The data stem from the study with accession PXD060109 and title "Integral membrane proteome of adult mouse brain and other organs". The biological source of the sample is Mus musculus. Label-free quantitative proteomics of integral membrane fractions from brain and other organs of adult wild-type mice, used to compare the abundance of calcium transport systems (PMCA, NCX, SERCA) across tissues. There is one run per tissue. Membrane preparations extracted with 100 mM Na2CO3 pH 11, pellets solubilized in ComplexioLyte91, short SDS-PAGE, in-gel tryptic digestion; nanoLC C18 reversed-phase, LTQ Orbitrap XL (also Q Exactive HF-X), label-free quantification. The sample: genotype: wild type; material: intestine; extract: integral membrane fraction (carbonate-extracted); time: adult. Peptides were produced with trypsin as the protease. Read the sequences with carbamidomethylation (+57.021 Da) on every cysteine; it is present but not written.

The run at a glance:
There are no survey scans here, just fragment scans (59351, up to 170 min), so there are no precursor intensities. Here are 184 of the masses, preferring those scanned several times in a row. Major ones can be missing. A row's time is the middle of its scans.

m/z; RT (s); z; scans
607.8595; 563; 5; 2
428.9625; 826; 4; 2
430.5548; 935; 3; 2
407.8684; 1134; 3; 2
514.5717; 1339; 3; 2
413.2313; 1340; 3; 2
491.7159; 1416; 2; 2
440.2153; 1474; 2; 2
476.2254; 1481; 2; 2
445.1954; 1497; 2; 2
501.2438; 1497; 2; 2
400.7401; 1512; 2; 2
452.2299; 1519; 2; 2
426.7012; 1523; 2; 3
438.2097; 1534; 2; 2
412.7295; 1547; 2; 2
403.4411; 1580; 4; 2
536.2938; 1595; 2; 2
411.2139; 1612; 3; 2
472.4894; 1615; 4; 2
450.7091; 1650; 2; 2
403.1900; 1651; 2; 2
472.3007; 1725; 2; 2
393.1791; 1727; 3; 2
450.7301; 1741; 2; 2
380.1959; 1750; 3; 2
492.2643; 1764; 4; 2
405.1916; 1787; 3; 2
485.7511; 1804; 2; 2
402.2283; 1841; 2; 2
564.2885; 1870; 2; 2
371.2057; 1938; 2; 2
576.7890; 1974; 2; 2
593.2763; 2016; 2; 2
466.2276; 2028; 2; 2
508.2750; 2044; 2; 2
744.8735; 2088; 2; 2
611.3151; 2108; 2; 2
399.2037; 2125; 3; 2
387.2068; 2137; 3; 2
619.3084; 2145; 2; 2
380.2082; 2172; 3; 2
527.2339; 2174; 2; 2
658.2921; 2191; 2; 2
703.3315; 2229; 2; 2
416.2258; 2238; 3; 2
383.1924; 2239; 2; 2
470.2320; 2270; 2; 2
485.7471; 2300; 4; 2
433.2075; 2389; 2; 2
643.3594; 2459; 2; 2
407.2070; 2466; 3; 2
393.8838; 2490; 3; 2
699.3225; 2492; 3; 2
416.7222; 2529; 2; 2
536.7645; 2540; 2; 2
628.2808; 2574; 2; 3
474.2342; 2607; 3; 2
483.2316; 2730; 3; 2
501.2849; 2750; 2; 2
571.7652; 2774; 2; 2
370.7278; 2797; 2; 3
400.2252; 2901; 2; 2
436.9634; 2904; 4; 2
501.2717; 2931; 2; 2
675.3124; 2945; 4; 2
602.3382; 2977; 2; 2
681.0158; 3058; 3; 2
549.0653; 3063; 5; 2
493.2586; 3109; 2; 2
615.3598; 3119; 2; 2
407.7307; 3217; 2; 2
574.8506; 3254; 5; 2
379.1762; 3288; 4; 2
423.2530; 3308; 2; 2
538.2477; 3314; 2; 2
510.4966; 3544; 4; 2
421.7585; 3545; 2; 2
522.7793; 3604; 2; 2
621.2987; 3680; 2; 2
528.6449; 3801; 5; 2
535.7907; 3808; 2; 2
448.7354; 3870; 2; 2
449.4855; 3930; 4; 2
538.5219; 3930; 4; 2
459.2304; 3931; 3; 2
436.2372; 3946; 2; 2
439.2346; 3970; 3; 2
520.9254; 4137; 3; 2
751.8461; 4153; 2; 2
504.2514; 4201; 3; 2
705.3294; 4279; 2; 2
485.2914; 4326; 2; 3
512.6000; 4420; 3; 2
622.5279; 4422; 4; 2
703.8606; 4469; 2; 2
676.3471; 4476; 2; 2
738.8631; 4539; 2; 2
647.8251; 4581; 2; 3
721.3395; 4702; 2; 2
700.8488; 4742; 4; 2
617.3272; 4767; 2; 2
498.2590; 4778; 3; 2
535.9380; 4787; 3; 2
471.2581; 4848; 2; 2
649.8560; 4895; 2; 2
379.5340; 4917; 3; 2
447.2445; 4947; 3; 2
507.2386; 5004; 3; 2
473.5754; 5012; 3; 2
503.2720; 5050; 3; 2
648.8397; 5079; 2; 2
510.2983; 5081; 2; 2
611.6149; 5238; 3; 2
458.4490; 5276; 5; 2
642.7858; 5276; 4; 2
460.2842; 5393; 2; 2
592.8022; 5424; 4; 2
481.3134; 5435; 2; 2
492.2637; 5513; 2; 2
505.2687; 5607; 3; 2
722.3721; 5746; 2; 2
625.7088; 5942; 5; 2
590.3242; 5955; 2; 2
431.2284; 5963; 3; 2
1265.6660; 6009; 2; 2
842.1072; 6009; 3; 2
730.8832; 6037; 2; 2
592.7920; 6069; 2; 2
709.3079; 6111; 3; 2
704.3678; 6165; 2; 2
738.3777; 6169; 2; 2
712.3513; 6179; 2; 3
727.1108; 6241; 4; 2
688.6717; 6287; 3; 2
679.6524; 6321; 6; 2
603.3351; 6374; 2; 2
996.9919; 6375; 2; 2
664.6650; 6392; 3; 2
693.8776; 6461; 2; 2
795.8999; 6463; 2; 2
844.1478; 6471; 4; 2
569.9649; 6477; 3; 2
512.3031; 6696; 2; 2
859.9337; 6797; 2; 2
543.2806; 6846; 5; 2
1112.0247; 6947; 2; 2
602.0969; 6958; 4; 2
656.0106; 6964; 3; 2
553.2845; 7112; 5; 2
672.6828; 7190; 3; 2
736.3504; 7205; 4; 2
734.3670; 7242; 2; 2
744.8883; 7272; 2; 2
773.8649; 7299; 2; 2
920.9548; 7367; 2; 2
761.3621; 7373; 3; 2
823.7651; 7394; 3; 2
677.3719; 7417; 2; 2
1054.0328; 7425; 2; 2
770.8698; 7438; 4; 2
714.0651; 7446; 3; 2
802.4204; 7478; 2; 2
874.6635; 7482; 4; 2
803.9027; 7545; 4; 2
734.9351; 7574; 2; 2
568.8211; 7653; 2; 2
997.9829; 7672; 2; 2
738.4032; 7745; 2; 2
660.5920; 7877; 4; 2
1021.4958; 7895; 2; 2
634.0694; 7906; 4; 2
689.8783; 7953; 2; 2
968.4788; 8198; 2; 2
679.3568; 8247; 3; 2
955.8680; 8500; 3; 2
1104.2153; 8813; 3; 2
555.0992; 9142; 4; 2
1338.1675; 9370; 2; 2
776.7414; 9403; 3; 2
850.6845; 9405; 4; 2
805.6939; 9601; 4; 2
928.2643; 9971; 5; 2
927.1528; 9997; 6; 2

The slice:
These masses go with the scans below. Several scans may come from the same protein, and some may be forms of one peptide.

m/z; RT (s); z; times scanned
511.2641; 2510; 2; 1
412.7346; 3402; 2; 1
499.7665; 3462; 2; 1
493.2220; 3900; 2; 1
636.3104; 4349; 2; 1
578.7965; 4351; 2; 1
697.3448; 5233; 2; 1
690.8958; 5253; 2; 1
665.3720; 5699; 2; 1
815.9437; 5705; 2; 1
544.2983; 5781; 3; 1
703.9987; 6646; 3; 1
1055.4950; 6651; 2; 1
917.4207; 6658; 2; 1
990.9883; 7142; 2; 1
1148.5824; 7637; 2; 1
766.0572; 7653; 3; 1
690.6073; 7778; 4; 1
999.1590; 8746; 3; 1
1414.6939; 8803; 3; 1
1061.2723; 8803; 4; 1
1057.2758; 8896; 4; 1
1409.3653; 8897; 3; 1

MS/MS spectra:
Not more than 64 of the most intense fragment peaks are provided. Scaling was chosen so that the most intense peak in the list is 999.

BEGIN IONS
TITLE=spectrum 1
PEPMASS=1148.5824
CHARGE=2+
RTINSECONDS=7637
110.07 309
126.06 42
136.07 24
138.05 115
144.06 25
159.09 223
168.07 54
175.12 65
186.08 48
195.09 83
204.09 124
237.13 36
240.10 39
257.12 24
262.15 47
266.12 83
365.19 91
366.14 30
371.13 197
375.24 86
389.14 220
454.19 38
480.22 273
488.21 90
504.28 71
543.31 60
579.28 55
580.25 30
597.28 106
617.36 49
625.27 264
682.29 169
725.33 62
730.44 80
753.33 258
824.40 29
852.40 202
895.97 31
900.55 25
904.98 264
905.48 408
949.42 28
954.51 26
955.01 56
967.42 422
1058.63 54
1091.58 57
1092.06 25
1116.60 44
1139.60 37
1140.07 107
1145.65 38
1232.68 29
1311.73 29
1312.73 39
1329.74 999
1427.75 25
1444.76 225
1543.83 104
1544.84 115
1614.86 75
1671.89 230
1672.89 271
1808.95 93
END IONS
Best hit: DSWVHGAVDPSSGTAVLLEISR
Confidence: 99%
Protein: Aminopeptidase NAALADL1 (Naaladl1, Q7M758)
Marked peaks: 1329.74 y13, 967.42 b9, 905.48 y18^2 iso1, 110.07 Imm-H, 1672.89 y17 iso1, 625.27 b5, 904.98 y18^2, 753.33 b7, 1671.89 y17, 1444.76 y14, 159.09 Imm-W, 389.14 b3, 852.40 b8, 371.13 b3-H2O, 682.29 b6, 1544.84 y15 iso1, 1140.07 precursor-NH3^2, 597.28 a5, 1543.83 y15, 1808.95 y18, 365.19 int VHGA, 488.21 b4, 375.24 y3, 266.12 int HGA, 195.09 int HG, 730.44 y6, 1614.86 y16, 504.28 y4, 175.12 y1, 725.33 a7, 955.01 y19^2 iso1, 1058.63 y10, 617.36 y5, 262.15 y2, 1312.73 y13-H2O iso1, 1145.65 y11, 237.13 int VH, 895.97 y18-H2O^2, 1232.68 y12, 1311.73 y13-H2O, 824.40 a8, 949.42 b9-H2O, 954.51 y19^2, 900.55 y8

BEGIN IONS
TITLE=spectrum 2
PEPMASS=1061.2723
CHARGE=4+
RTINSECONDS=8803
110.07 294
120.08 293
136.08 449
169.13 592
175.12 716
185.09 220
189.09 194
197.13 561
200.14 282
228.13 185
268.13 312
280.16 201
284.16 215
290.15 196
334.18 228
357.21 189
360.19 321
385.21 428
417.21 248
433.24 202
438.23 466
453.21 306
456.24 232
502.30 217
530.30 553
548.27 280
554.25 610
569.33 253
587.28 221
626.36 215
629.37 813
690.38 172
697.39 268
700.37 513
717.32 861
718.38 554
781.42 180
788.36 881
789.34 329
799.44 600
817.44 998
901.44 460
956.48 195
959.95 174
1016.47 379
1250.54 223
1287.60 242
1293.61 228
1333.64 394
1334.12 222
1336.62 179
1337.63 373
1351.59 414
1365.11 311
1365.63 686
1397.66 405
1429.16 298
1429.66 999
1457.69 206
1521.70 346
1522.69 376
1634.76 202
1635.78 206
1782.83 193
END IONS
Best hit: TSPVYGLVPSLGTLGAGSDYAAFVHFLGITSM(ox)DLAYTYDR
Confidence: 99%
Protein: Aminopeptidase NAALADL1 (Naaladl1, Q7M758)
Marked peaks: 817.44 b8, 788.36 y6, 717.32 y5, 629.37 int PVYGLV, 175.12 y1, 554.25 y4, 799.44 b8-H2O, 169.13 int PV-CO, 197.13 int PV, 718.38 b7, 530.30 int PVYGL, 700.37 b7-H2O, 901.44 y7, 136.08 Imm-Y, 385.21 b4, 1351.59 y11, 1016.47 y8, 1522.69 y13 iso1, 1521.70 y13, 360.19 int PVY, 268.13 b3-H2O, 1365.11 y24^2, 453.21 y3, 1429.16 y26^2, 110.07 Imm-H, 120.08 Imm-F, 548.27 b5, 417.21 int PVYG, 456.24 int PSLGT, 334.18 int YGL, 1250.54 y10, 587.28 b6-H2O, 185.09 int SP, 284.16 int SPV, 1457.69 y13-CH4SO, 1634.76 y14, 433.24 int VYGL, 290.15 y2, 189.09 b2, 357.21 a4, 1336.62 y23^2, 959.95 y16^2, 690.38 a7

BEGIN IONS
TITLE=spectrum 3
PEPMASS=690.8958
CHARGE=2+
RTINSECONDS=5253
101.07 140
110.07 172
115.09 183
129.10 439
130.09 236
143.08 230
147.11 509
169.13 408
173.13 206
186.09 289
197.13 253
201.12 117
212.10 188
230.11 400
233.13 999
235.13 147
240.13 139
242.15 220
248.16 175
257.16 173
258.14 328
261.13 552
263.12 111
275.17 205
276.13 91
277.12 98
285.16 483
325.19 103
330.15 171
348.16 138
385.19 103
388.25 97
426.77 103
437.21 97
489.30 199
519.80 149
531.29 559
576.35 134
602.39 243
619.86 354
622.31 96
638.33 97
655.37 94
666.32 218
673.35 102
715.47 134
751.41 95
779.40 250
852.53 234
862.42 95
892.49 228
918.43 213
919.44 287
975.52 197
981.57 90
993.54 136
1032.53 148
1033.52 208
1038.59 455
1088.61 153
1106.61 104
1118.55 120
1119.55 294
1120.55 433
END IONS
Best hit: AASLGEHILTLQK
Confidence: 99%
Protein: Aminopeptidase NAALADL1 (Naaladl1, Q7M758)
Marked peaks: 147.11 y1, 1038.59 y9, 129.10 y1-H2O, 230.11 b3, 619.86 y11^2, 258.14 y2-NH3, 779.40 b8, 602.39 y5, 130.09 y1-NH3, 852.53 y7, 143.08 b2, 892.49 b9, 242.15 int LQ, 666.32 b7, 173.13 int SL-CO, 275.17 y2, 489.30 y4, 975.52 b10-H2O, 212.10 b3-H2O, 115.09 a2, 257.16 y2-H2O, 110.07 Imm-H, 1088.61 b11-H2O, 519.80 y9^2, 101.07 Imm-Q, 993.54 b10, 715.47 y6, 576.35 y10^2, 201.12 int SL, 1106.61 b11, 325.19 b4-H2O, 426.77 y7^2, 437.21 int LGEH, 638.33 a7, 388.25 y3, 751.41 a8, 655.37 y12^2, 981.57 y8

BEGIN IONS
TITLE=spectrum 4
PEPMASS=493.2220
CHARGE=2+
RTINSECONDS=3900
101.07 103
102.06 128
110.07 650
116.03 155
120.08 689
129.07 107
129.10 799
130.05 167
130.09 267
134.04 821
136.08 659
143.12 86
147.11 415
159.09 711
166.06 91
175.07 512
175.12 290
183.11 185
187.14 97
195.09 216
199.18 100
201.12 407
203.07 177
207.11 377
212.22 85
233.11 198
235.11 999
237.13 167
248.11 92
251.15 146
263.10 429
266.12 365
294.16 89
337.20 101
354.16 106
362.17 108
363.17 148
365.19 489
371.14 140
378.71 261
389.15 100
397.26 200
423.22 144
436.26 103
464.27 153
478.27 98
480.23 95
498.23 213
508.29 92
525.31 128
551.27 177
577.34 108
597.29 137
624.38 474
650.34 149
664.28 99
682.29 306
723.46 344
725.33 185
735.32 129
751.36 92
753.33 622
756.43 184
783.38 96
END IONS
Relative to scan 1, this peptide measures about 1310.72 Da lighter. Shared peaks include scan 1's b3, b6 and b7. Shifted by that mass: scan 1's y14 to 134.04 (y1 here), y15 to 233.11 (y2 here), y18 to 498.23 (y5 here).
Best hit: DSWVHGAVD
Confidence: 99%
Protein: Aminopeptidase NAALADL1 (Naaladl1, Q7M758)
Marked peaks: 134.04 y1, 159.09 Imm-W, 110.07 Imm-H, 753.33 b7, 175.07 a2, 365.19 int VHGA, 266.12 int HGA, 682.29 b6, 498.23 y5, 233.11 y2, 725.33 a7, 203.07 b2, 116.03 y1-H2O, 423.22 int WVH, 371.14 b3-H2O, 597.29 y6, 735.32 b7-H2O, 389.15 b3, 664.28 b6-H2O, 783.38 y7, 294.16 int VHG

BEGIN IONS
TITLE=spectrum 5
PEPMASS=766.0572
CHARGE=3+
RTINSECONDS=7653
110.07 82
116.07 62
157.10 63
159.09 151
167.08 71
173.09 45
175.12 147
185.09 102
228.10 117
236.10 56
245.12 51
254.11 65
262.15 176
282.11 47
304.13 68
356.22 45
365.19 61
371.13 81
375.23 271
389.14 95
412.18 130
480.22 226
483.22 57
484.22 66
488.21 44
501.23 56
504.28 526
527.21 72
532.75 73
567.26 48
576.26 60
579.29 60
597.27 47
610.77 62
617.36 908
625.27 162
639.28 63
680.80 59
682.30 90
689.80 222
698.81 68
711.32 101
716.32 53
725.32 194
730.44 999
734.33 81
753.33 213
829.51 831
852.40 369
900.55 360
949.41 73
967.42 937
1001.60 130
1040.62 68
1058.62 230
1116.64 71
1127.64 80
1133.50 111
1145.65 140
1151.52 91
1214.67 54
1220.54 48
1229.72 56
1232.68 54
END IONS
Same neutral mass as scan 1, at another charge and at about the same time. The peaks in common include scan 1's y3, y4, y5, y6, y8, y10, y11 and y12.
Best hit: DSWVHGAVDPSSGTAVLLEISR
Confidence: 99%
Protein: Aminopeptidase NAALADL1 (Naaladl1, Q7M758)
Marked peaks: 730.44 y6, 967.42 b9, 617.36 y5, 829.51 y7, 504.28 y4, 852.40 b8, 900.55 y8, 375.23 y3, 1058.62 y10, 689.80 b14-H2O^2, 753.33 b7, 725.32 b15-H2O^2, 262.15 y2, 625.27 b5, 159.09 Imm-W, 175.12 y1, 1145.65 y11, 1001.60 y9, 1133.50 b11-H2O, 185.09 int PS, 389.14 b3, 1151.52 b11, 682.30 b6, 110.07 Imm-H, 371.13 b3-H2O, 734.33 b15^2, 1127.64 y11-H2O, 949.41 b9-H2O, 532.75 b10^2, 167.08 int PS-H2O, 698.81 b14^2, 304.13 b5-H2O^2, 484.22 b9^2, 157.10 int PS-CO, 639.28 b13-H2O^2, 610.77 b12-H2O^2, 365.19 int VHGA, 576.26 b11^2, 501.23 int PSSGTA, 1214.67 y12-H2O, 1232.68 y12, 245.12 y2-NH3, 1220.54 b12-H2O, 567.26 b11-H2O^2, 597.27 a5, 173.09 int TA, 356.22 int LLE, 488.21 b4

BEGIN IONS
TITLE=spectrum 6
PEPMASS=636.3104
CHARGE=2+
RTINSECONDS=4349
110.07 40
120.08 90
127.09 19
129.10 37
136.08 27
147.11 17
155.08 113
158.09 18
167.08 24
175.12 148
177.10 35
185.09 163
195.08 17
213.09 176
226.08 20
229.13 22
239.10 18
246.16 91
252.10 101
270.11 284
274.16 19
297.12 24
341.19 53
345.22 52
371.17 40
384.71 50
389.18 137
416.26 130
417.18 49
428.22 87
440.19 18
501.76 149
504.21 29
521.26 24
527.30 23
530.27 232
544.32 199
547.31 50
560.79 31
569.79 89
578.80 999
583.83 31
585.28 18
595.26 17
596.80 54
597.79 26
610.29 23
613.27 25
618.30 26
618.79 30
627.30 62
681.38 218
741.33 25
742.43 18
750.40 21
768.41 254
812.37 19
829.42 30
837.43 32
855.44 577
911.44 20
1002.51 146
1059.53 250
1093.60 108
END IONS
Best hit: DPGFSSHQAVAR
Confidence: 99%
Protein: Aminopeptidase NAALADL1 (Naaladl1, Q7M758)
Marked peaks: 578.80 y11^2, 855.44 y8, 270.11 b3, 768.41 y7, 1059.53 y10, 530.27 y10^2, 681.38 y6, 544.32 y5, 213.09 b2, 185.09 a2, 501.76 y9^2, 175.12 y1, 1002.51 y9, 389.18 a4, 416.26 y4, 155.08 int PG, 252.10 b3-H2O, 246.16 y2, 120.08 Imm-F, 569.79 y11-H2O^2, 428.22 y8^2, 627.30 precursor-H2O^2, 341.19 y6^2, 345.22 y3, 384.71 y7^2, 417.18 b4, 110.07 Imm-H, 837.43 y8-H2O, 504.21 b5, 613.27 int PGFSSH, 521.26 y10-H2O^2, 527.30 y5-NH3, 229.13 y2-NH3, 750.40 y7-H2O, 127.09 int PG-CO, 158.09 y1-NH3, 440.19 int SSHQ, 195.08 b2-H2O

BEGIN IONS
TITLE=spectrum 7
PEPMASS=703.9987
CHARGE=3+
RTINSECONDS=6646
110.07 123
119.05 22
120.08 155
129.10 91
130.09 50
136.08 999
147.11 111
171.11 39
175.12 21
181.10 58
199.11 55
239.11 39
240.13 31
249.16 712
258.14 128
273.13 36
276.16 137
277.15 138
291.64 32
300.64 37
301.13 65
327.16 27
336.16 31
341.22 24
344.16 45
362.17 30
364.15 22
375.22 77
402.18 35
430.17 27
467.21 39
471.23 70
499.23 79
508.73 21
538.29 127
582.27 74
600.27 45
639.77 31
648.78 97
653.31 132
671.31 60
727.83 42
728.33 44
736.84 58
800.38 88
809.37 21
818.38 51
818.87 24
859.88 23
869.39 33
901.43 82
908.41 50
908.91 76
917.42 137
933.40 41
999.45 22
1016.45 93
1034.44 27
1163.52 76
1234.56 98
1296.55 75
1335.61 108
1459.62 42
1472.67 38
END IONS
Best hit: IYPTYHTAFDTFDYVEK
Confidence: 99%
Protein: Aminopeptidase NAALADL1 (Naaladl1, Q7M758)
Marked peaks: 136.08 Imm-Y, 249.16 a2, 120.08 Imm-F, 277.15 b2, 276.16 y2, 917.42 y15^2, 653.31 y5, 258.14 y2-H2O, 538.29 y4, 110.07 Imm-H, 147.11 y1, 1335.61 y11, 1234.56 y10, 1016.45 y8, 129.10 y1-H2O, 800.38 y6, 901.43 y7, 499.23 int PTYH, 375.22 y3, 908.91 b15-H2O^2, 1163.52 y9, 582.27 y9^2, 301.13 int YH, 671.31 int PTYHTA, 181.10 int PT-H2O, 736.84 y12^2, 199.11 int PT, 818.38 y13^2, 130.09 y1-NH3, 908.41 y15-H2O^2, 344.16 int YPT-H2O, 600.27 int PTYHT, 728.33 y12-H2O^2 iso1, 727.83 y12-H2O^2, 239.11 int HT, 171.11 int PT-CO, 1472.67 y12, 273.13 int YH-CO, 402.18 int TYH, 362.17 int YPT, 327.16 y5^2, 859.88 y14-H2O^2, 364.15 int FDT, 809.37 y13-H2O^2, 508.73 y8^2

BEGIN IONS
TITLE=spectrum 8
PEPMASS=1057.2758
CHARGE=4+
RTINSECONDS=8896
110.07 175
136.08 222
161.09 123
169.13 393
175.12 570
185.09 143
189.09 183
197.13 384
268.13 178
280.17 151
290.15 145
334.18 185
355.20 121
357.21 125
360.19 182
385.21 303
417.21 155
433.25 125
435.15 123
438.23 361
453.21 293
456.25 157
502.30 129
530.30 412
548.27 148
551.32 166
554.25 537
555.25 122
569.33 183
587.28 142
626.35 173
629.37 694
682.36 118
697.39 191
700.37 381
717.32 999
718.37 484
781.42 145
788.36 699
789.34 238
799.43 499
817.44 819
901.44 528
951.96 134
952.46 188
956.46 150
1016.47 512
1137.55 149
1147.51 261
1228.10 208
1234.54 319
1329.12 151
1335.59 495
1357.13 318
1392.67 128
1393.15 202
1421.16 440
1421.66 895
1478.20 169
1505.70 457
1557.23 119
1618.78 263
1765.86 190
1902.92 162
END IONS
Compared with scan 2, this peptide measures about 15.99 Da lighter. Recurring here: scan 2's y1, y2, y3, y4, y5, y6, y7 and y8. Moved by the same mass, divided by the ion's charge: that scan's y10 to 1234.54, y11 to 1335.59, y13 to 1505.70, y14 to 1618.78, y16^2 to 951.96.
Best hit: TSPVYGLVPSLGTLGAGSDYAAFVHFLGITSMDLAYTYDR
Confidence: 99%
Protein: Aminopeptidase NAALADL1 (Naaladl1, Q7M758)
Marked peaks: 717.32 y5, 1421.66 y26^2 iso1, 817.44 b8, 788.36 y6, 629.37 int PVYGLV, 175.12 y1, 554.25 y4, 901.44 y7, 1016.47 y8, 799.43 b8-H2O, 1335.59 y11, 718.37 b7, 1505.70 y13, 1421.16 y26^2, 169.13 int PV-CO, 197.13 int PV, 700.37 b7-H2O, 1234.54 y10, 1357.13 y24^2, 385.21 b4, 453.21 y3, 1618.78 y14, 1147.51 y9, 136.08 Imm-Y, 1765.86 y15, 952.46 y16^2 iso1, 334.18 int YGL, 189.09 b2, 360.19 int PVY, 268.13 b3-H2O, 110.07 Imm-H, 1902.92 y16, 456.25 int PSLGT, 417.21 int PVYG, 1137.55 y20-NH3^2, 548.27 b5, 290.15 y2, 185.09 int SP, 587.28 b6-H2O, 951.96 y16^2, 433.25 int VYGL, 357.21 a4, 161.09 a2, 435.15 int TSMD, 355.20 int PSLG

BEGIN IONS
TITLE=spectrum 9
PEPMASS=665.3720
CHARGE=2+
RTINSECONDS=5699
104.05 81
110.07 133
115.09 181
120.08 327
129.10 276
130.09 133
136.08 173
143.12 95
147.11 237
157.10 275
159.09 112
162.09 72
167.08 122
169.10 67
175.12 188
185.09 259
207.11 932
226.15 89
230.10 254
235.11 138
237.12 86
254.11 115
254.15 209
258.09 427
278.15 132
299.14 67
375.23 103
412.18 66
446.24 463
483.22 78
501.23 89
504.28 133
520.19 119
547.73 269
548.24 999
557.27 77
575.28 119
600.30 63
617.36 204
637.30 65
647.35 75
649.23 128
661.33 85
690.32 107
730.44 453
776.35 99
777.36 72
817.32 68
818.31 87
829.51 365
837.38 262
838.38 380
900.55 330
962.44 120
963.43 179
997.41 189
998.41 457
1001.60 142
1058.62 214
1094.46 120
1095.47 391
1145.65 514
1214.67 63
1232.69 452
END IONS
Compared with scan 5, the neutral mass is about 966.42 Da lighter. Shared peaks include scan 5's y5, y6, y7, y8, y9, y10, y11 and y12. Moved by the same mass: scan 5's b11 to 185.09 (b2 here).
Best hit: PSSGTAVLLEISR
Confidence: 99%
Protein: Aminopeptidase NAALADL1 (Naaladl1, Q7M758)
Marked peaks: 1145.65 y11, 730.44 y6, 1232.69 y12, 829.51 y7, 900.55 y8, 157.10 a2, 185.09 b2, 1058.62 y10, 617.36 y5, 175.12 y1, 1001.60 y9, 504.28 y4, 167.08 b2-H2O, 254.11 b3-H2O, 375.23 y3, 501.23 b6, 483.22 b6-H2O, 412.18 b5-H2O, 600.30 b7, 1214.67 y12-H2O

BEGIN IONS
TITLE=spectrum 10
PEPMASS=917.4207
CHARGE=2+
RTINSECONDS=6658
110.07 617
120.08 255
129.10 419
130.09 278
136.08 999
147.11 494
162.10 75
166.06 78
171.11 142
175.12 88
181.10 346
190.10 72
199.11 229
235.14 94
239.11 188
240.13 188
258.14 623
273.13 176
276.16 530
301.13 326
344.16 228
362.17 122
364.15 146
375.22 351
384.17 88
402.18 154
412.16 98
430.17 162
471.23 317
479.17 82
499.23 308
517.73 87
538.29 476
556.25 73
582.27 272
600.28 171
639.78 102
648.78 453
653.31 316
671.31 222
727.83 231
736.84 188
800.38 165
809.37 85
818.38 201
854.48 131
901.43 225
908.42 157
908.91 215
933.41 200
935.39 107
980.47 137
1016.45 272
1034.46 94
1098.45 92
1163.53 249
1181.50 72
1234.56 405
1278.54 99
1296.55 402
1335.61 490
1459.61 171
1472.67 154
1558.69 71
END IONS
Against scan 7, this peptide measures about 276.15 Da lighter. Shared peaks include scan 7's y7, y8, y9, y9^2, y10, y11, y12 and y12^2.
Best hit: PTYHTAFDTFDYVEK
Confidence: 99%
Protein: Aminopeptidase NAALADL1 (Naaladl1, Q7M758)
Marked peaks: 136.08 Imm-Y, 258.14 y2-H2O, 110.07 Imm-H, 276.16 y2, 147.11 y1, 1335.61 y11, 538.29 y4, 648.78 b11^2, 129.10 y1-H2O, 1234.56 y10, 1296.55 b11, 375.22 y3, 181.10 b2-H2O, 301.13 int YH, 471.23 a4, 653.31 y5, 499.23 b4, 130.09 y1-NH3, 582.27 y9^2, 1016.45 y8, 120.08 Imm-F, 1163.53 y9, 727.83 y12-H2O^2, 199.11 b2, 344.16 b3-H2O, 901.43 y7, 671.31 b6, 908.91 precursor-NH3^2, 818.38 b7, 933.41 b8, 736.84 y12^2, 239.11 int HT, 273.13 int YH-CO, 1459.61 b12, 600.28 b5, 800.38 y6, 908.42 precursor-H2O^2, 402.18 int TYH, 1472.67 y12, 364.15 int FDT, 171.11 a2, 362.17 b3, 639.78 b11-H2O^2, 1278.54 b11-H2O, 1034.46 b9, 384.17 int TYH-H2O, 517.73 b9^2, 809.37 y13-H2O^2, 479.17 int DTFD, 1558.69 b13

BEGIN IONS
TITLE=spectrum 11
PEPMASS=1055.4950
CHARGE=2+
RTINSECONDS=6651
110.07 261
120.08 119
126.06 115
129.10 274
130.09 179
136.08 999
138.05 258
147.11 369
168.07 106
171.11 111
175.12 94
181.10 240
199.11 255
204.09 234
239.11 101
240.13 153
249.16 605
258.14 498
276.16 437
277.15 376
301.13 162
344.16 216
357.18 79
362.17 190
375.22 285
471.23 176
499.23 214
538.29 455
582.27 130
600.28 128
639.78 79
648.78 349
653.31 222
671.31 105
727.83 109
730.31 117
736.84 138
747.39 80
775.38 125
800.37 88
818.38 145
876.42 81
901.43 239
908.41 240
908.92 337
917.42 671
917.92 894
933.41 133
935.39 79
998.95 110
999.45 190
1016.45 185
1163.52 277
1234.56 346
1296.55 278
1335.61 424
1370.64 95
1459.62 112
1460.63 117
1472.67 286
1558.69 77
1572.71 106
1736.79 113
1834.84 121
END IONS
Same neutral mass as scan 7, at another charge and at about the same time. Shared peaks include scan 7's y9, y9^2, y10, y11, y12, y12^2, y13^2 and y15^2.
Best hit: IYPTYHTAFDTFDYVEK
Confidence: 99%
Protein: Aminopeptidase NAALADL1 (Naaladl1, Q7M758)
Marked peaks: 136.08 Imm-Y, 917.92 b15^2, 917.42 y15^2, 249.16 a2, 258.14 y2-H2O, 538.29 y4, 276.16 y2, 1335.61 y11, 277.15 b2, 147.11 y1, 1234.56 y10, 908.92 b15-H2O^2, 1472.67 y12, 375.22 y3, 1163.52 y9, 129.10 y1-H2O, 110.07 Imm-H, 199.11 int PT, 908.41 y15-H2O^2, 181.10 int PT-H2O, 901.43 y7, 653.31 y5, 344.16 int YPT-H2O, 499.23 int PTYH, 362.17 int YPT, 999.45 y16^2 iso1, 1016.45 y8, 130.09 y1-NH3, 301.13 int YH, 818.38 y13^2, 736.84 y12^2, 582.27 y9^2, 600.28 int PTYHT, 775.38 b6, 1834.84 b15, 120.08 Imm-F, 1736.79 y14, 171.11 int PT-CO, 998.95 y16^2, 727.83 y12-H2O^2, 1572.71 b13, 671.31 int PTYHTA, 239.11 int HT, 876.42 b7

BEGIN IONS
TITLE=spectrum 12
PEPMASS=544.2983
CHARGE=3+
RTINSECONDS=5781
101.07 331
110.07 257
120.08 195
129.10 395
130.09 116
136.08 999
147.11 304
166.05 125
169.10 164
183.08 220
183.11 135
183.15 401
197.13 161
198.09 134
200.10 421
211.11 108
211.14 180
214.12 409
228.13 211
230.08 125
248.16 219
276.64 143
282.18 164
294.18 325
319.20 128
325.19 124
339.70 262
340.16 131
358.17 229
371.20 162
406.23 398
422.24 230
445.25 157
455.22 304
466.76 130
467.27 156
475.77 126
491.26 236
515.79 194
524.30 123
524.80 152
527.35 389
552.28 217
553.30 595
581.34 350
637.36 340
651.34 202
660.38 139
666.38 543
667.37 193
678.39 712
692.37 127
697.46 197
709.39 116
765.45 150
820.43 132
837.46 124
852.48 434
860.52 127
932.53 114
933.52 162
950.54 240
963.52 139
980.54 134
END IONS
Best hit: AQGTPPVQSVIFSATK
Confidence: 99%
Protein: Aminopeptidase NAALADL1 (Naaladl1, Q7M758)
Marked peaks: 553.30 y5, 666.38 y6, 852.48 y8, 200.10 b2, 406.23 y4, 129.10 y1-H2O, 637.36 y12^2, 101.07 Imm-Q, 294.18 int PPV, 147.11 y1, 455.22 b5, 422.24 int PPVQ, 358.17 b4, 183.08 b2-NH3, 248.16 y2, 552.28 b6, 651.34 b7, 120.08 Imm-F, 765.45 y7, 980.54 y9, 340.16 b4-H2O, 319.20 y3, 325.19 int PVQ, 130.09 y1-NH3

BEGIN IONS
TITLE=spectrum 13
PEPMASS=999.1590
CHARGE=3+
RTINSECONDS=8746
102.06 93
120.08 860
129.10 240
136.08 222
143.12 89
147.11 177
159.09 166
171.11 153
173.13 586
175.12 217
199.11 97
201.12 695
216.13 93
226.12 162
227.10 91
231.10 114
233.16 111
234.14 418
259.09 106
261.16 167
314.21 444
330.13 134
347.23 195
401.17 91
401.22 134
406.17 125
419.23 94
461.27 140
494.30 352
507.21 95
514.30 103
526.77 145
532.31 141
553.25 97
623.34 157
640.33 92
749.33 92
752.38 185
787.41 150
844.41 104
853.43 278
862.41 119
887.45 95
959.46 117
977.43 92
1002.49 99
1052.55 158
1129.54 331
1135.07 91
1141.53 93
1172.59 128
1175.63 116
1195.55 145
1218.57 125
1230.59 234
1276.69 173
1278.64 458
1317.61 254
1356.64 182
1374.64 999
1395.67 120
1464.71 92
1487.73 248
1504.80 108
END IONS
Best hit: SIIFASWGAEEFGLIGSTEFTEEFLSK
Confidence: 99%
Protein: Aminopeptidase NAALADL1 (Naaladl1, Q7M758)
Marked peaks: 1374.64 y12, 120.08 Imm-F, 201.12 b2, 173.13 a2, 314.21 b3, 234.14 y2, 494.30 y4, 1129.54 y9, 853.43 y7, 1317.61 y11, 1487.73 y13, 129.10 y1-H2O, 1230.59 y10, 347.23 y3, 752.38 y6, 1356.64 y12-H2O, 147.11 y1, 261.16 int IF, 159.09 Imm-W, 623.34 y5, 171.11 int GL, 787.41 b7-H2O, 532.31 b5, 461.27 b4, 330.13 int AEE, 1395.67 b13, 231.10 int TE, 233.16 int IF-CO, 259.09 int EE, 514.30 b5-H2O, 507.21 int EFTE, 419.23 int IFAS, 216.13 y2-H2O, 102.06 Imm-E, 143.12 int GL-CO

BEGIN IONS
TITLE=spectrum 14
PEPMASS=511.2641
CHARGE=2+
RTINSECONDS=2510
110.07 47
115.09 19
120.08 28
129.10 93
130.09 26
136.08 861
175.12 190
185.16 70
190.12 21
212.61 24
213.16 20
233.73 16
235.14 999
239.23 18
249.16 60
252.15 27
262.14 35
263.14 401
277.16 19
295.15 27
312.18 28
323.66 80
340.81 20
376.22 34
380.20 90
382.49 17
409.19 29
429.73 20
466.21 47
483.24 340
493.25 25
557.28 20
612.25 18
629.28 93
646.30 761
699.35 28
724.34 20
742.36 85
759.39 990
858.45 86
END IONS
Best hit: YVIYGNHR
Confidence: 99%
Protein: Aminopeptidase NAALADL1 (Naaladl1, Q7M758)
Marked peaks: 235.14 a2, 759.39 y6, 136.08 Imm-Y, 646.30 y5, 263.14 b2, 483.24 y4, 175.12 y1, 629.28 y5-NH3, 380.20 y6^2, 858.45 y7, 742.36 y6-NH3, 323.66 y5^2, 185.16 int VI-CO, 249.16 int IY-CO, 466.21 y4-NH3, 110.07 Imm-H, 376.22 b3, 409.19 y3-NH3, 312.18 y2, 295.15 y2-NH3, 429.73 y7^2, 213.16 int VI, 277.16 int IY

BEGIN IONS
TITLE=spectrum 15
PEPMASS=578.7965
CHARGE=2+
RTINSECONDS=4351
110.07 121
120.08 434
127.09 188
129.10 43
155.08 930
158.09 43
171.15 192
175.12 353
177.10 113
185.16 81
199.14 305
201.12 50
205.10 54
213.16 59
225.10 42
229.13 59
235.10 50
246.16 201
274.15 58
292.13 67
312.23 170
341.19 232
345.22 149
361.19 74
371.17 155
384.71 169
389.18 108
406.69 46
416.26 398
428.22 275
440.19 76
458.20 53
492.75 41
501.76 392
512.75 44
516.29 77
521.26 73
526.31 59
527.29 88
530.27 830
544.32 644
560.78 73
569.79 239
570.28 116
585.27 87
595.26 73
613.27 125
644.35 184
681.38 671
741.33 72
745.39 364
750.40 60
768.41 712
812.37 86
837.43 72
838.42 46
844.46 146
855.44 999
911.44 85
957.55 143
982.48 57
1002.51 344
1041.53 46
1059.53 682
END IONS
Against scan 6, the neutral mass is about 115.03 Da lighter. Recurring here: that scan's y7, y7^2, y8, y8^2, y9, y9^2, y10 and y10^2. Shifted by that mass: that scan's b3 to 155.08 (b2 here), b5 to 389.18 (b4 here).
Best hit: PGFSSHQAVAR
Confidence: 99%
Protein: Aminopeptidase NAALADL1 (Naaladl1, Q7M758)
Marked peaks: 855.44 y8, 155.08 b2, 530.27 y10^2, 768.41 y7, 1059.53 y10, 681.38 y6, 544.32 y5, 120.08 Imm-F, 416.26 y4, 501.76 y9^2, 175.12 y1, 1002.51 y9, 428.22 y8^2, 569.79 precursor-H2O^2, 341.19 y6^2, 246.16 y2, 127.09 a2, 384.71 y7^2, 371.17 b7^2, 345.22 y3, 613.27 b6, 110.07 Imm-H, 570.28 precursor-NH3^2, 177.10 int GF-CO, 389.18 b4, 527.29 y5-NH3, 585.27 a6, 812.37 b8, 911.44 b9, 440.19 int SSHQ, 361.19 a4, 595.26 b6-H2O, 521.26 y10-H2O^2, 837.43 y8-H2O, 741.33 b7, 292.13 int GFS, 750.40 y7-H2O, 229.13 y2-NH3, 274.15 a3, 982.48 b10, 205.10 int GF, 458.20 b5-H2O, 1041.53 y10-H2O, 406.69 b8^2, 158.09 y1-NH3, 225.10 int SH, 492.75 y9-H2O^2

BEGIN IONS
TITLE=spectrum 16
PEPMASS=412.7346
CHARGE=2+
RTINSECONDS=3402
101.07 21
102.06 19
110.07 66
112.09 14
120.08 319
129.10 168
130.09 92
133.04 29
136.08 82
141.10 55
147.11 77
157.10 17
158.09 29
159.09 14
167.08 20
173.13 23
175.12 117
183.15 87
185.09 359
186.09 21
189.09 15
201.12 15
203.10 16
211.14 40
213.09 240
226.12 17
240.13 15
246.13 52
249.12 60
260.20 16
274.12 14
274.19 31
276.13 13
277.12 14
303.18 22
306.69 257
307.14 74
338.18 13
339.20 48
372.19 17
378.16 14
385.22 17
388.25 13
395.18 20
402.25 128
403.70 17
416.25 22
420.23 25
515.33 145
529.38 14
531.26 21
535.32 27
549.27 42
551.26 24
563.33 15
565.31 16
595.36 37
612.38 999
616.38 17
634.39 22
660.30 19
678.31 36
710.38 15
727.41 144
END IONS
Best hit: PDPLQVR
Confidence: 99%
Protein: Aminopeptidase NAALADL1 (Naaladl1, Q7M758)
Marked peaks: 612.38 y5, 185.09 a2, 306.69 y5^2, 213.09 b2, 515.33 y4, 727.41 y6, 402.25 y3, 175.12 y1, 183.15 int PL-CO, 339.20 int PLQ, 211.14 int PL, 595.36 y5-NH3, 274.19 y2, 158.09 y1-NH3, 186.09 a2 iso1, 101.07 Imm-Q, 385.22 y3-NH3, 710.38 y6-NH3, 112.09 Imm-R-NH3

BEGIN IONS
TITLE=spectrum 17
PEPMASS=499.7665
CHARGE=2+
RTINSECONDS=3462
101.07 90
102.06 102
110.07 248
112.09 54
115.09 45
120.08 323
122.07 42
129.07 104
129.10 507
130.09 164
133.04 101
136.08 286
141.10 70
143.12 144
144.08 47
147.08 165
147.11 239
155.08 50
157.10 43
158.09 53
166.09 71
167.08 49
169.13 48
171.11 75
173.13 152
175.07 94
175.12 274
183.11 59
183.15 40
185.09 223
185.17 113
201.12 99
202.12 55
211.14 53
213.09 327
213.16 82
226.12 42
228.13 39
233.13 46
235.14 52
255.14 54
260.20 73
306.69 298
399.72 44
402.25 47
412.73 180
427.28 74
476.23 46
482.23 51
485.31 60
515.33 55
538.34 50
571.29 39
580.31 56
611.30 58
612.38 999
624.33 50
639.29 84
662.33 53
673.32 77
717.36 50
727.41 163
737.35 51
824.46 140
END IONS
Against scan 16, this peptide measures about 174.06 Da heavier. Shared peaks include that scan's y1, y3, y4, y5, y5^2 and y6.
Best hit: SSPDPLQVR
Confidence: 99%
Protein: Aminopeptidase NAALADL1 (Naaladl1, Q7M758)
Marked peaks: 612.38 y5, 306.69 y5^2, 175.12 y1, 412.73 y7^2, 147.08 a2, 727.41 y6, 824.46 y7, 175.07 b2, 101.07 Imm-Q, 515.33 y4, 112.09 Imm-R-NH3, 158.09 y1-NH3, 402.25 y3

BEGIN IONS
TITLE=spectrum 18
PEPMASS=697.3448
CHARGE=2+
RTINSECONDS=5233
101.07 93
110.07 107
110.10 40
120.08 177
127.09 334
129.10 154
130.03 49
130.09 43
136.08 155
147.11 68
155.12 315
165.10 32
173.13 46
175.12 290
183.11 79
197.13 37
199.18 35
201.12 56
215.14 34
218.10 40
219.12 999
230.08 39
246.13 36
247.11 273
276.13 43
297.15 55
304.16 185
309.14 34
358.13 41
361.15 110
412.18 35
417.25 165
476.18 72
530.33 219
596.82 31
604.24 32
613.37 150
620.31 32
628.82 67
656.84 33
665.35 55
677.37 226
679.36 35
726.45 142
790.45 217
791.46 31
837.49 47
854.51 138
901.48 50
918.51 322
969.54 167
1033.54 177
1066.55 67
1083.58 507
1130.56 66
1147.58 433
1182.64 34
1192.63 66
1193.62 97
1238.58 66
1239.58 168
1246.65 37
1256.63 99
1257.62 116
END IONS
Best hit: M(ox)VNDQLM(ox)LLER
Confidence: 99%
Protein: Aminopeptidase NAALADL1 (Naaladl1, Q7M758)
Marked peaks: 219.12 a2, 1083.58 y9-CH4SO, 1147.58 y9, 918.51 y7, 175.12 y1, 247.11 b2, 677.37 y5, 530.33 y4, 790.45 y6, 304.16 y2, 1033.54 y8, 969.54 y8-CH4SO, 417.25 y3, 613.37 y5-CH4SO, 726.45 y6-CH4SO, 854.51 y7-CH4SO, 361.15 b3, 101.07 Imm-Q, 183.11 b2-CH4SO, 476.18 b4, 1130.56 y9-NH3, 297.15 b3-CH4SO, 665.35 precursor-CH4SO^2, 901.48 y7-NH3, 358.13 int NDQ, 230.08 int ND, 1246.65 y10, 412.18 b4-CH4SO, 1182.64 y10-CH4SO, 604.24 b5

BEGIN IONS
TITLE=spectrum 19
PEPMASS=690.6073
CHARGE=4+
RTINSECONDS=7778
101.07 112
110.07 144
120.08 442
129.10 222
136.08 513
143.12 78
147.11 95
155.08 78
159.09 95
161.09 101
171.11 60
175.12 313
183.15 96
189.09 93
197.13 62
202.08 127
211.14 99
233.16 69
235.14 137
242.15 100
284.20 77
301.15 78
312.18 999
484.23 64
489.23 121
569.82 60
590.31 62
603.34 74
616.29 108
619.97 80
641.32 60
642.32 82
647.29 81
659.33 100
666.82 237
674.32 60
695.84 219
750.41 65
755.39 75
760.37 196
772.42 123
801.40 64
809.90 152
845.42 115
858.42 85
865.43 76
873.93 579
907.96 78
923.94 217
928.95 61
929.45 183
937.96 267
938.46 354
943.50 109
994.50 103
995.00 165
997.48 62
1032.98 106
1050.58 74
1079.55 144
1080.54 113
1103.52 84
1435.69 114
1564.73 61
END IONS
Best hit: TSSNVLGIIQGAVEPDRYVIYGN(deam)HR
Confidence: 98%
Protein: Aminopeptidase NAALADL1 (Naaladl1, Q7M758)
Marked peaks: 312.18 y2, 873.93 y15^2, 136.08 Imm-Y, 938.46 y16^2 iso1, 175.12 y1, 937.96 y16^2, 695.84 y11^2, 760.37 y6, 929.45 y16-NH3^2, 995.00 y17^2 iso1, 809.90 y13^2, 110.07 Imm-H, 1079.55 y19^2, 202.08 int SN, 772.42 b8, 489.23 b5, 845.42 y14^2, 101.07 Imm-Q, 994.50 y17^2, 161.09 a2, 659.33 b7, 242.15 int IQ, 189.09 b2, 642.32 b7-NH3, 647.29 y5, 143.12 int LG-CO, 301.15 int SNV, 284.20 int LGI, 865.43 y15-NH3^2, 755.39 b8-NH3, 484.23 y4, 928.95 y16-H2O^2, 641.32 b7-H2O, 171.11 int LG

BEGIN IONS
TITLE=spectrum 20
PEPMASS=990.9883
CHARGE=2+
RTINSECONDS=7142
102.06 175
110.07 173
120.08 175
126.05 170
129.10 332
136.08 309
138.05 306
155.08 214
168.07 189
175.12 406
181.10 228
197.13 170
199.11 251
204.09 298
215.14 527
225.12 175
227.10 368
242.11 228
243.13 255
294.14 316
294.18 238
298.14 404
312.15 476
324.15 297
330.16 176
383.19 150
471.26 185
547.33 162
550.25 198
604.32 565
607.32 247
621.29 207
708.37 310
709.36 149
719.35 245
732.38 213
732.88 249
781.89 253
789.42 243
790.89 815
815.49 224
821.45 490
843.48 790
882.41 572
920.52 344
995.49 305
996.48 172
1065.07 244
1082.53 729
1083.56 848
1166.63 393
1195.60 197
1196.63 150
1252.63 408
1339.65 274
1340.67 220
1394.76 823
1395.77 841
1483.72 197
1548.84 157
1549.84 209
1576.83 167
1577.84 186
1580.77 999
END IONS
Best hit: EISAPGSSGLSIYDNW(ox)IR
Confidence: 70%
Runners-up: something unlisted (prob. 30%)
Protein: Aminopeptidase NAALADL1 (Naaladl1, Q7M758), if the peptide is right
Marked peaks: 1580.77 y14, 790.89 y14^2, 1082.53 y8, 882.41 y6, 604.32 y4, 215.14 a2, 312.15 b3-H2O, 1252.63 y10, 175.12 y1, 136.08 Imm-Y, 995.49 y7, 1339.65 y11, 243.13 b2, 781.89 y14-H2O^2, 719.35 y5, 242.11 int PGS, 1195.60 y9, 1483.72 y13, 330.16 b3, 225.12 b2-H2O, 102.06 a1, 383.19 b4-H2O

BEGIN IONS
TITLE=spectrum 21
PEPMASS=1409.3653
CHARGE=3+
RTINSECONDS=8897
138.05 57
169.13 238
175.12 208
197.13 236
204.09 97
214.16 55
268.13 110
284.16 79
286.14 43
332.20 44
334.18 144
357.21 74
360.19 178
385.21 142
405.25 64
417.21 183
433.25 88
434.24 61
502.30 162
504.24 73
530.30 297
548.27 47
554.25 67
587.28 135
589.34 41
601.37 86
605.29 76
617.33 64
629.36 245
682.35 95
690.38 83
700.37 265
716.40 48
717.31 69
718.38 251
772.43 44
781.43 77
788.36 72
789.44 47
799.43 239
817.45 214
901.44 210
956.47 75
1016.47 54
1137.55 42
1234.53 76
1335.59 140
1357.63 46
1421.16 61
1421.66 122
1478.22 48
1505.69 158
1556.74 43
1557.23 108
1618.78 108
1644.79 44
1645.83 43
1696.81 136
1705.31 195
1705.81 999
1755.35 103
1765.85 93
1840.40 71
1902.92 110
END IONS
The same neutral mass as scan 8, in a different charge state and at about the same time. Shared peaks include that scan's y8, y10, y11, y13, y14, y15, y16 and y26^2.
Best hit: TSPVYGLVPSLGTLGAGSDYAAFVHFLGITSMDLAYTYDR
Confidence: 99%
Protein: Aminopeptidase NAALADL1 (Naaladl1, Q7M758)
Marked peaks: 530.30 int PVYGL, 700.37 b7-H2O, 718.38 b7, 629.36 int PVYGLV, 799.43 b8-H2O, 169.13 int PV-CO, 197.13 int PV, 817.45 b8, 901.44 y7, 175.12 y1, 1705.31 y32^2, 417.21 int PVYG, 360.19 int PVY, 1505.69 y13, 334.18 int YGL, 385.21 b4, 1335.59 y11, 1696.81 y32-NH3^2, 587.28 b6-H2O, 1421.66 y26^2 iso1, 1902.92 y16, 268.13 b3-H2O, 1557.23 y29^2 iso1, 1618.78 y14, 1765.85 y15, 433.25 int VYGL, 690.38 a7, 284.16 int SPV, 1234.53 y10, 605.29 b6, 357.21 a4, 788.36 y6, 554.25 y4, 1421.16 y26^2, 1016.47 y8, 548.27 b5, 1556.74 y29^2, 286.14 b3, 1137.55 y20-NH3^2

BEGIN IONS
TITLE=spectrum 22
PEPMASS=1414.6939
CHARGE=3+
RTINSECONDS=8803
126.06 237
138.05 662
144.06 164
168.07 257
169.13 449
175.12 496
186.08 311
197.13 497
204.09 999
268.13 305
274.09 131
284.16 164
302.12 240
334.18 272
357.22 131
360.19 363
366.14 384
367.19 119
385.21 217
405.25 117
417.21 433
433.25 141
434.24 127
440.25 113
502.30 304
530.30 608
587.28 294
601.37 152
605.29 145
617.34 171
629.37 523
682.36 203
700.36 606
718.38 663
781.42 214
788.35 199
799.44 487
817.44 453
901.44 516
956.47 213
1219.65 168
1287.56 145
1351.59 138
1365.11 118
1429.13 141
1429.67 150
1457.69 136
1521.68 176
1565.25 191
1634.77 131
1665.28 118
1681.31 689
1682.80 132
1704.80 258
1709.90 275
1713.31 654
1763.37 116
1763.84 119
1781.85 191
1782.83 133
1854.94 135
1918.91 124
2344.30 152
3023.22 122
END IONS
The same neutral mass as scan 2, in a different charge state and at about the same time. The peaks in common include scan 2's b8, y1, y6, y7, y11, y13, y14 and y24^2.
Best hit: TSPVYGLVPSLGTLGAGSDYAAFVHFLGITSM(ox)DLAYTYDR
Confidence: 90%
Protein: Aminopeptidase NAALADL1 (Naaladl1, Q7M758)
Marked peaks: 718.38 b7, 1713.31 y32^2, 700.36 b7-H2O, 629.37 int PVYGLV, 901.44 y7, 175.12 y1, 799.44 b8-H2O, 817.44 b8, 417.21 int PVYG, 360.19 int PVY, 268.13 b3-H2O, 587.28 b6-H2O, 334.18 int YGL, 1704.80 y32-NH3^2, 385.21 b4, 788.35 y6, 1781.85 y15, 1521.68 y13, 284.16 int SPV, 605.29 b6, 433.25 int VYGL, 1351.59 y11, 1457.69 y13-CH4SO, 357.22 a4, 1634.77 y14, 1918.91 y16, 367.19 b4-H2O, 1763.84 y15-H2O, 1365.11 y24^2, 1763.37 b35^2

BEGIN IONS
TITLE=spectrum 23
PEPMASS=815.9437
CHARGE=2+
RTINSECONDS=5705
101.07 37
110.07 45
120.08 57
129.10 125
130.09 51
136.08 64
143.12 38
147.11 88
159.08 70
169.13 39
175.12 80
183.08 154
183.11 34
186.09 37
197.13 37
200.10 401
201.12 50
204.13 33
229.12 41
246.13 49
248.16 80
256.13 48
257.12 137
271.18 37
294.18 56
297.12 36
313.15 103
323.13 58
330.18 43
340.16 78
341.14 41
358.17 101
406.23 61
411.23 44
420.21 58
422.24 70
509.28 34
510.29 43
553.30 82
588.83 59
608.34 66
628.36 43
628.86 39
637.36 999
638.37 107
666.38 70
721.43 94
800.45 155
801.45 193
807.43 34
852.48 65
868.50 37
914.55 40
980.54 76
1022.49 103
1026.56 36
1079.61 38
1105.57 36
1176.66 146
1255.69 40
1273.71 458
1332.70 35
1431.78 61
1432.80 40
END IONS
The same neutral mass as scan 12, at another charge. Recurring here: that scan's y1, y2, y4, y5, y6, y8, y9 and y12^2.
Best hit: AQGTPPVQSVIFSATK
Confidence: 99%
Protein: Aminopeptidase NAALADL1 (Naaladl1, Q7M758)
Marked peaks: 637.36 y12^2, 1273.71 y12, 200.10 b2, 183.08 b2-NH3, 1176.66 y11, 257.12 b3, 129.10 y1-H2O, 358.17 b4, 147.11 y1, 553.30 y5, 248.16 y2, 340.16 b4-H2O, 980.54 y9, 159.08 int GT, 422.24 int PPVQ, 666.38 y6, 608.34 int PPVQSV, 852.48 y8, 1431.78 y14, 406.23 y4, 588.83 y11^2, 120.08 Imm-F, 294.18 int PPV, 130.09 y1-NH3, 256.13 int GTP, 330.18 a4, 341.14 b4-NH3, 169.13 int PV-CO, 1079.61 y10, 197.13 int PV, 101.07 Imm-Q, 186.09 int QG, 807.43 precursor-NH3^2

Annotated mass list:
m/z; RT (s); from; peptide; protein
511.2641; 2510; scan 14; YVIYGNHR; Naaladl1
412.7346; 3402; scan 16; PDPLQVR; Naaladl1
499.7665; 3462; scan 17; SSPDPLQVR; Naaladl1
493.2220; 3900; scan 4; DSWVHGAVD; Naaladl1
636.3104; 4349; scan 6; DPGFSSHQAVAR; Naaladl1
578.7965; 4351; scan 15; PGFSSHQAVAR; Naaladl1
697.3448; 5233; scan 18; M(ox)VNDQLM(ox)LLER; Naaladl1
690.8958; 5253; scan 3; AASLGEHILTLQK; Naaladl1
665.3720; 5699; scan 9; PSSGTAVLLEISR; Naaladl1
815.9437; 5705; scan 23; AQGTPPVQSVIFSATK; Naaladl1
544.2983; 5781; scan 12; AQGTPPVQSVIFSATK; Naaladl1
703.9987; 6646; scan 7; IYPTYHTAFDTFDYVEK; Naaladl1
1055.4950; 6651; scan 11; IYPTYHTAFDTFDYVEK; Naaladl1
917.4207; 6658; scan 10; PTYHTAFDTFDYVEK; Naaladl1
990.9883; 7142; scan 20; EISAPGSSGLSIYDNW(ox)IR (uncertain); Naaladl1, if the peptide is right
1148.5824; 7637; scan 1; DSWVHGAVDPSSGTAVLLEISR; Naaladl1
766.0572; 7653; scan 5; DSWVHGAVDPSSGTAVLLEISR; Naaladl1
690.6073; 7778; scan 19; TSSNVLGIIQGAVEPDRYVIYGN(deam)HR; Naaladl1
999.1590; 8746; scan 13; SIIFASWGAEEFGLIGSTEFTEEFLSK; Naaladl1
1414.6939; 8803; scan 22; TSPVYGLVPSLGTLGAGSDYAAFVHFLGITSM(ox)DLAYTYDR; Naaladl1
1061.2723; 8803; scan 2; TSPVYGLVPSLGTLGAGSDYAAFVHFLGITSM(ox)DLAYTYDR; Naaladl1
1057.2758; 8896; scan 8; TSPVYGLVPSLGTLGAGSDYAAFVHFLGITSMDLAYTYDR; Naaladl1
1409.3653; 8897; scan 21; TSPVYGLVPSLGTLGAGSDYAAFVHFLGITSMDLAYTYDR; Naaladl1

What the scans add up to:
- Scans 1, 2, 3, 4, 5, 6, 7, 8, 9, 10, 11, 12, 13, 14, 15, 16, 17, 18, 19, 21, 22 and 23: 16 peptides of Aminopeptidase NAALADL1 (Naaladl1, Q7M758). These scans cover residues 350-396, 412-438, 461-476, 499-538, 545-561, 564-575 and 637-669 of its 745 residues. Scan 20 may belong here too.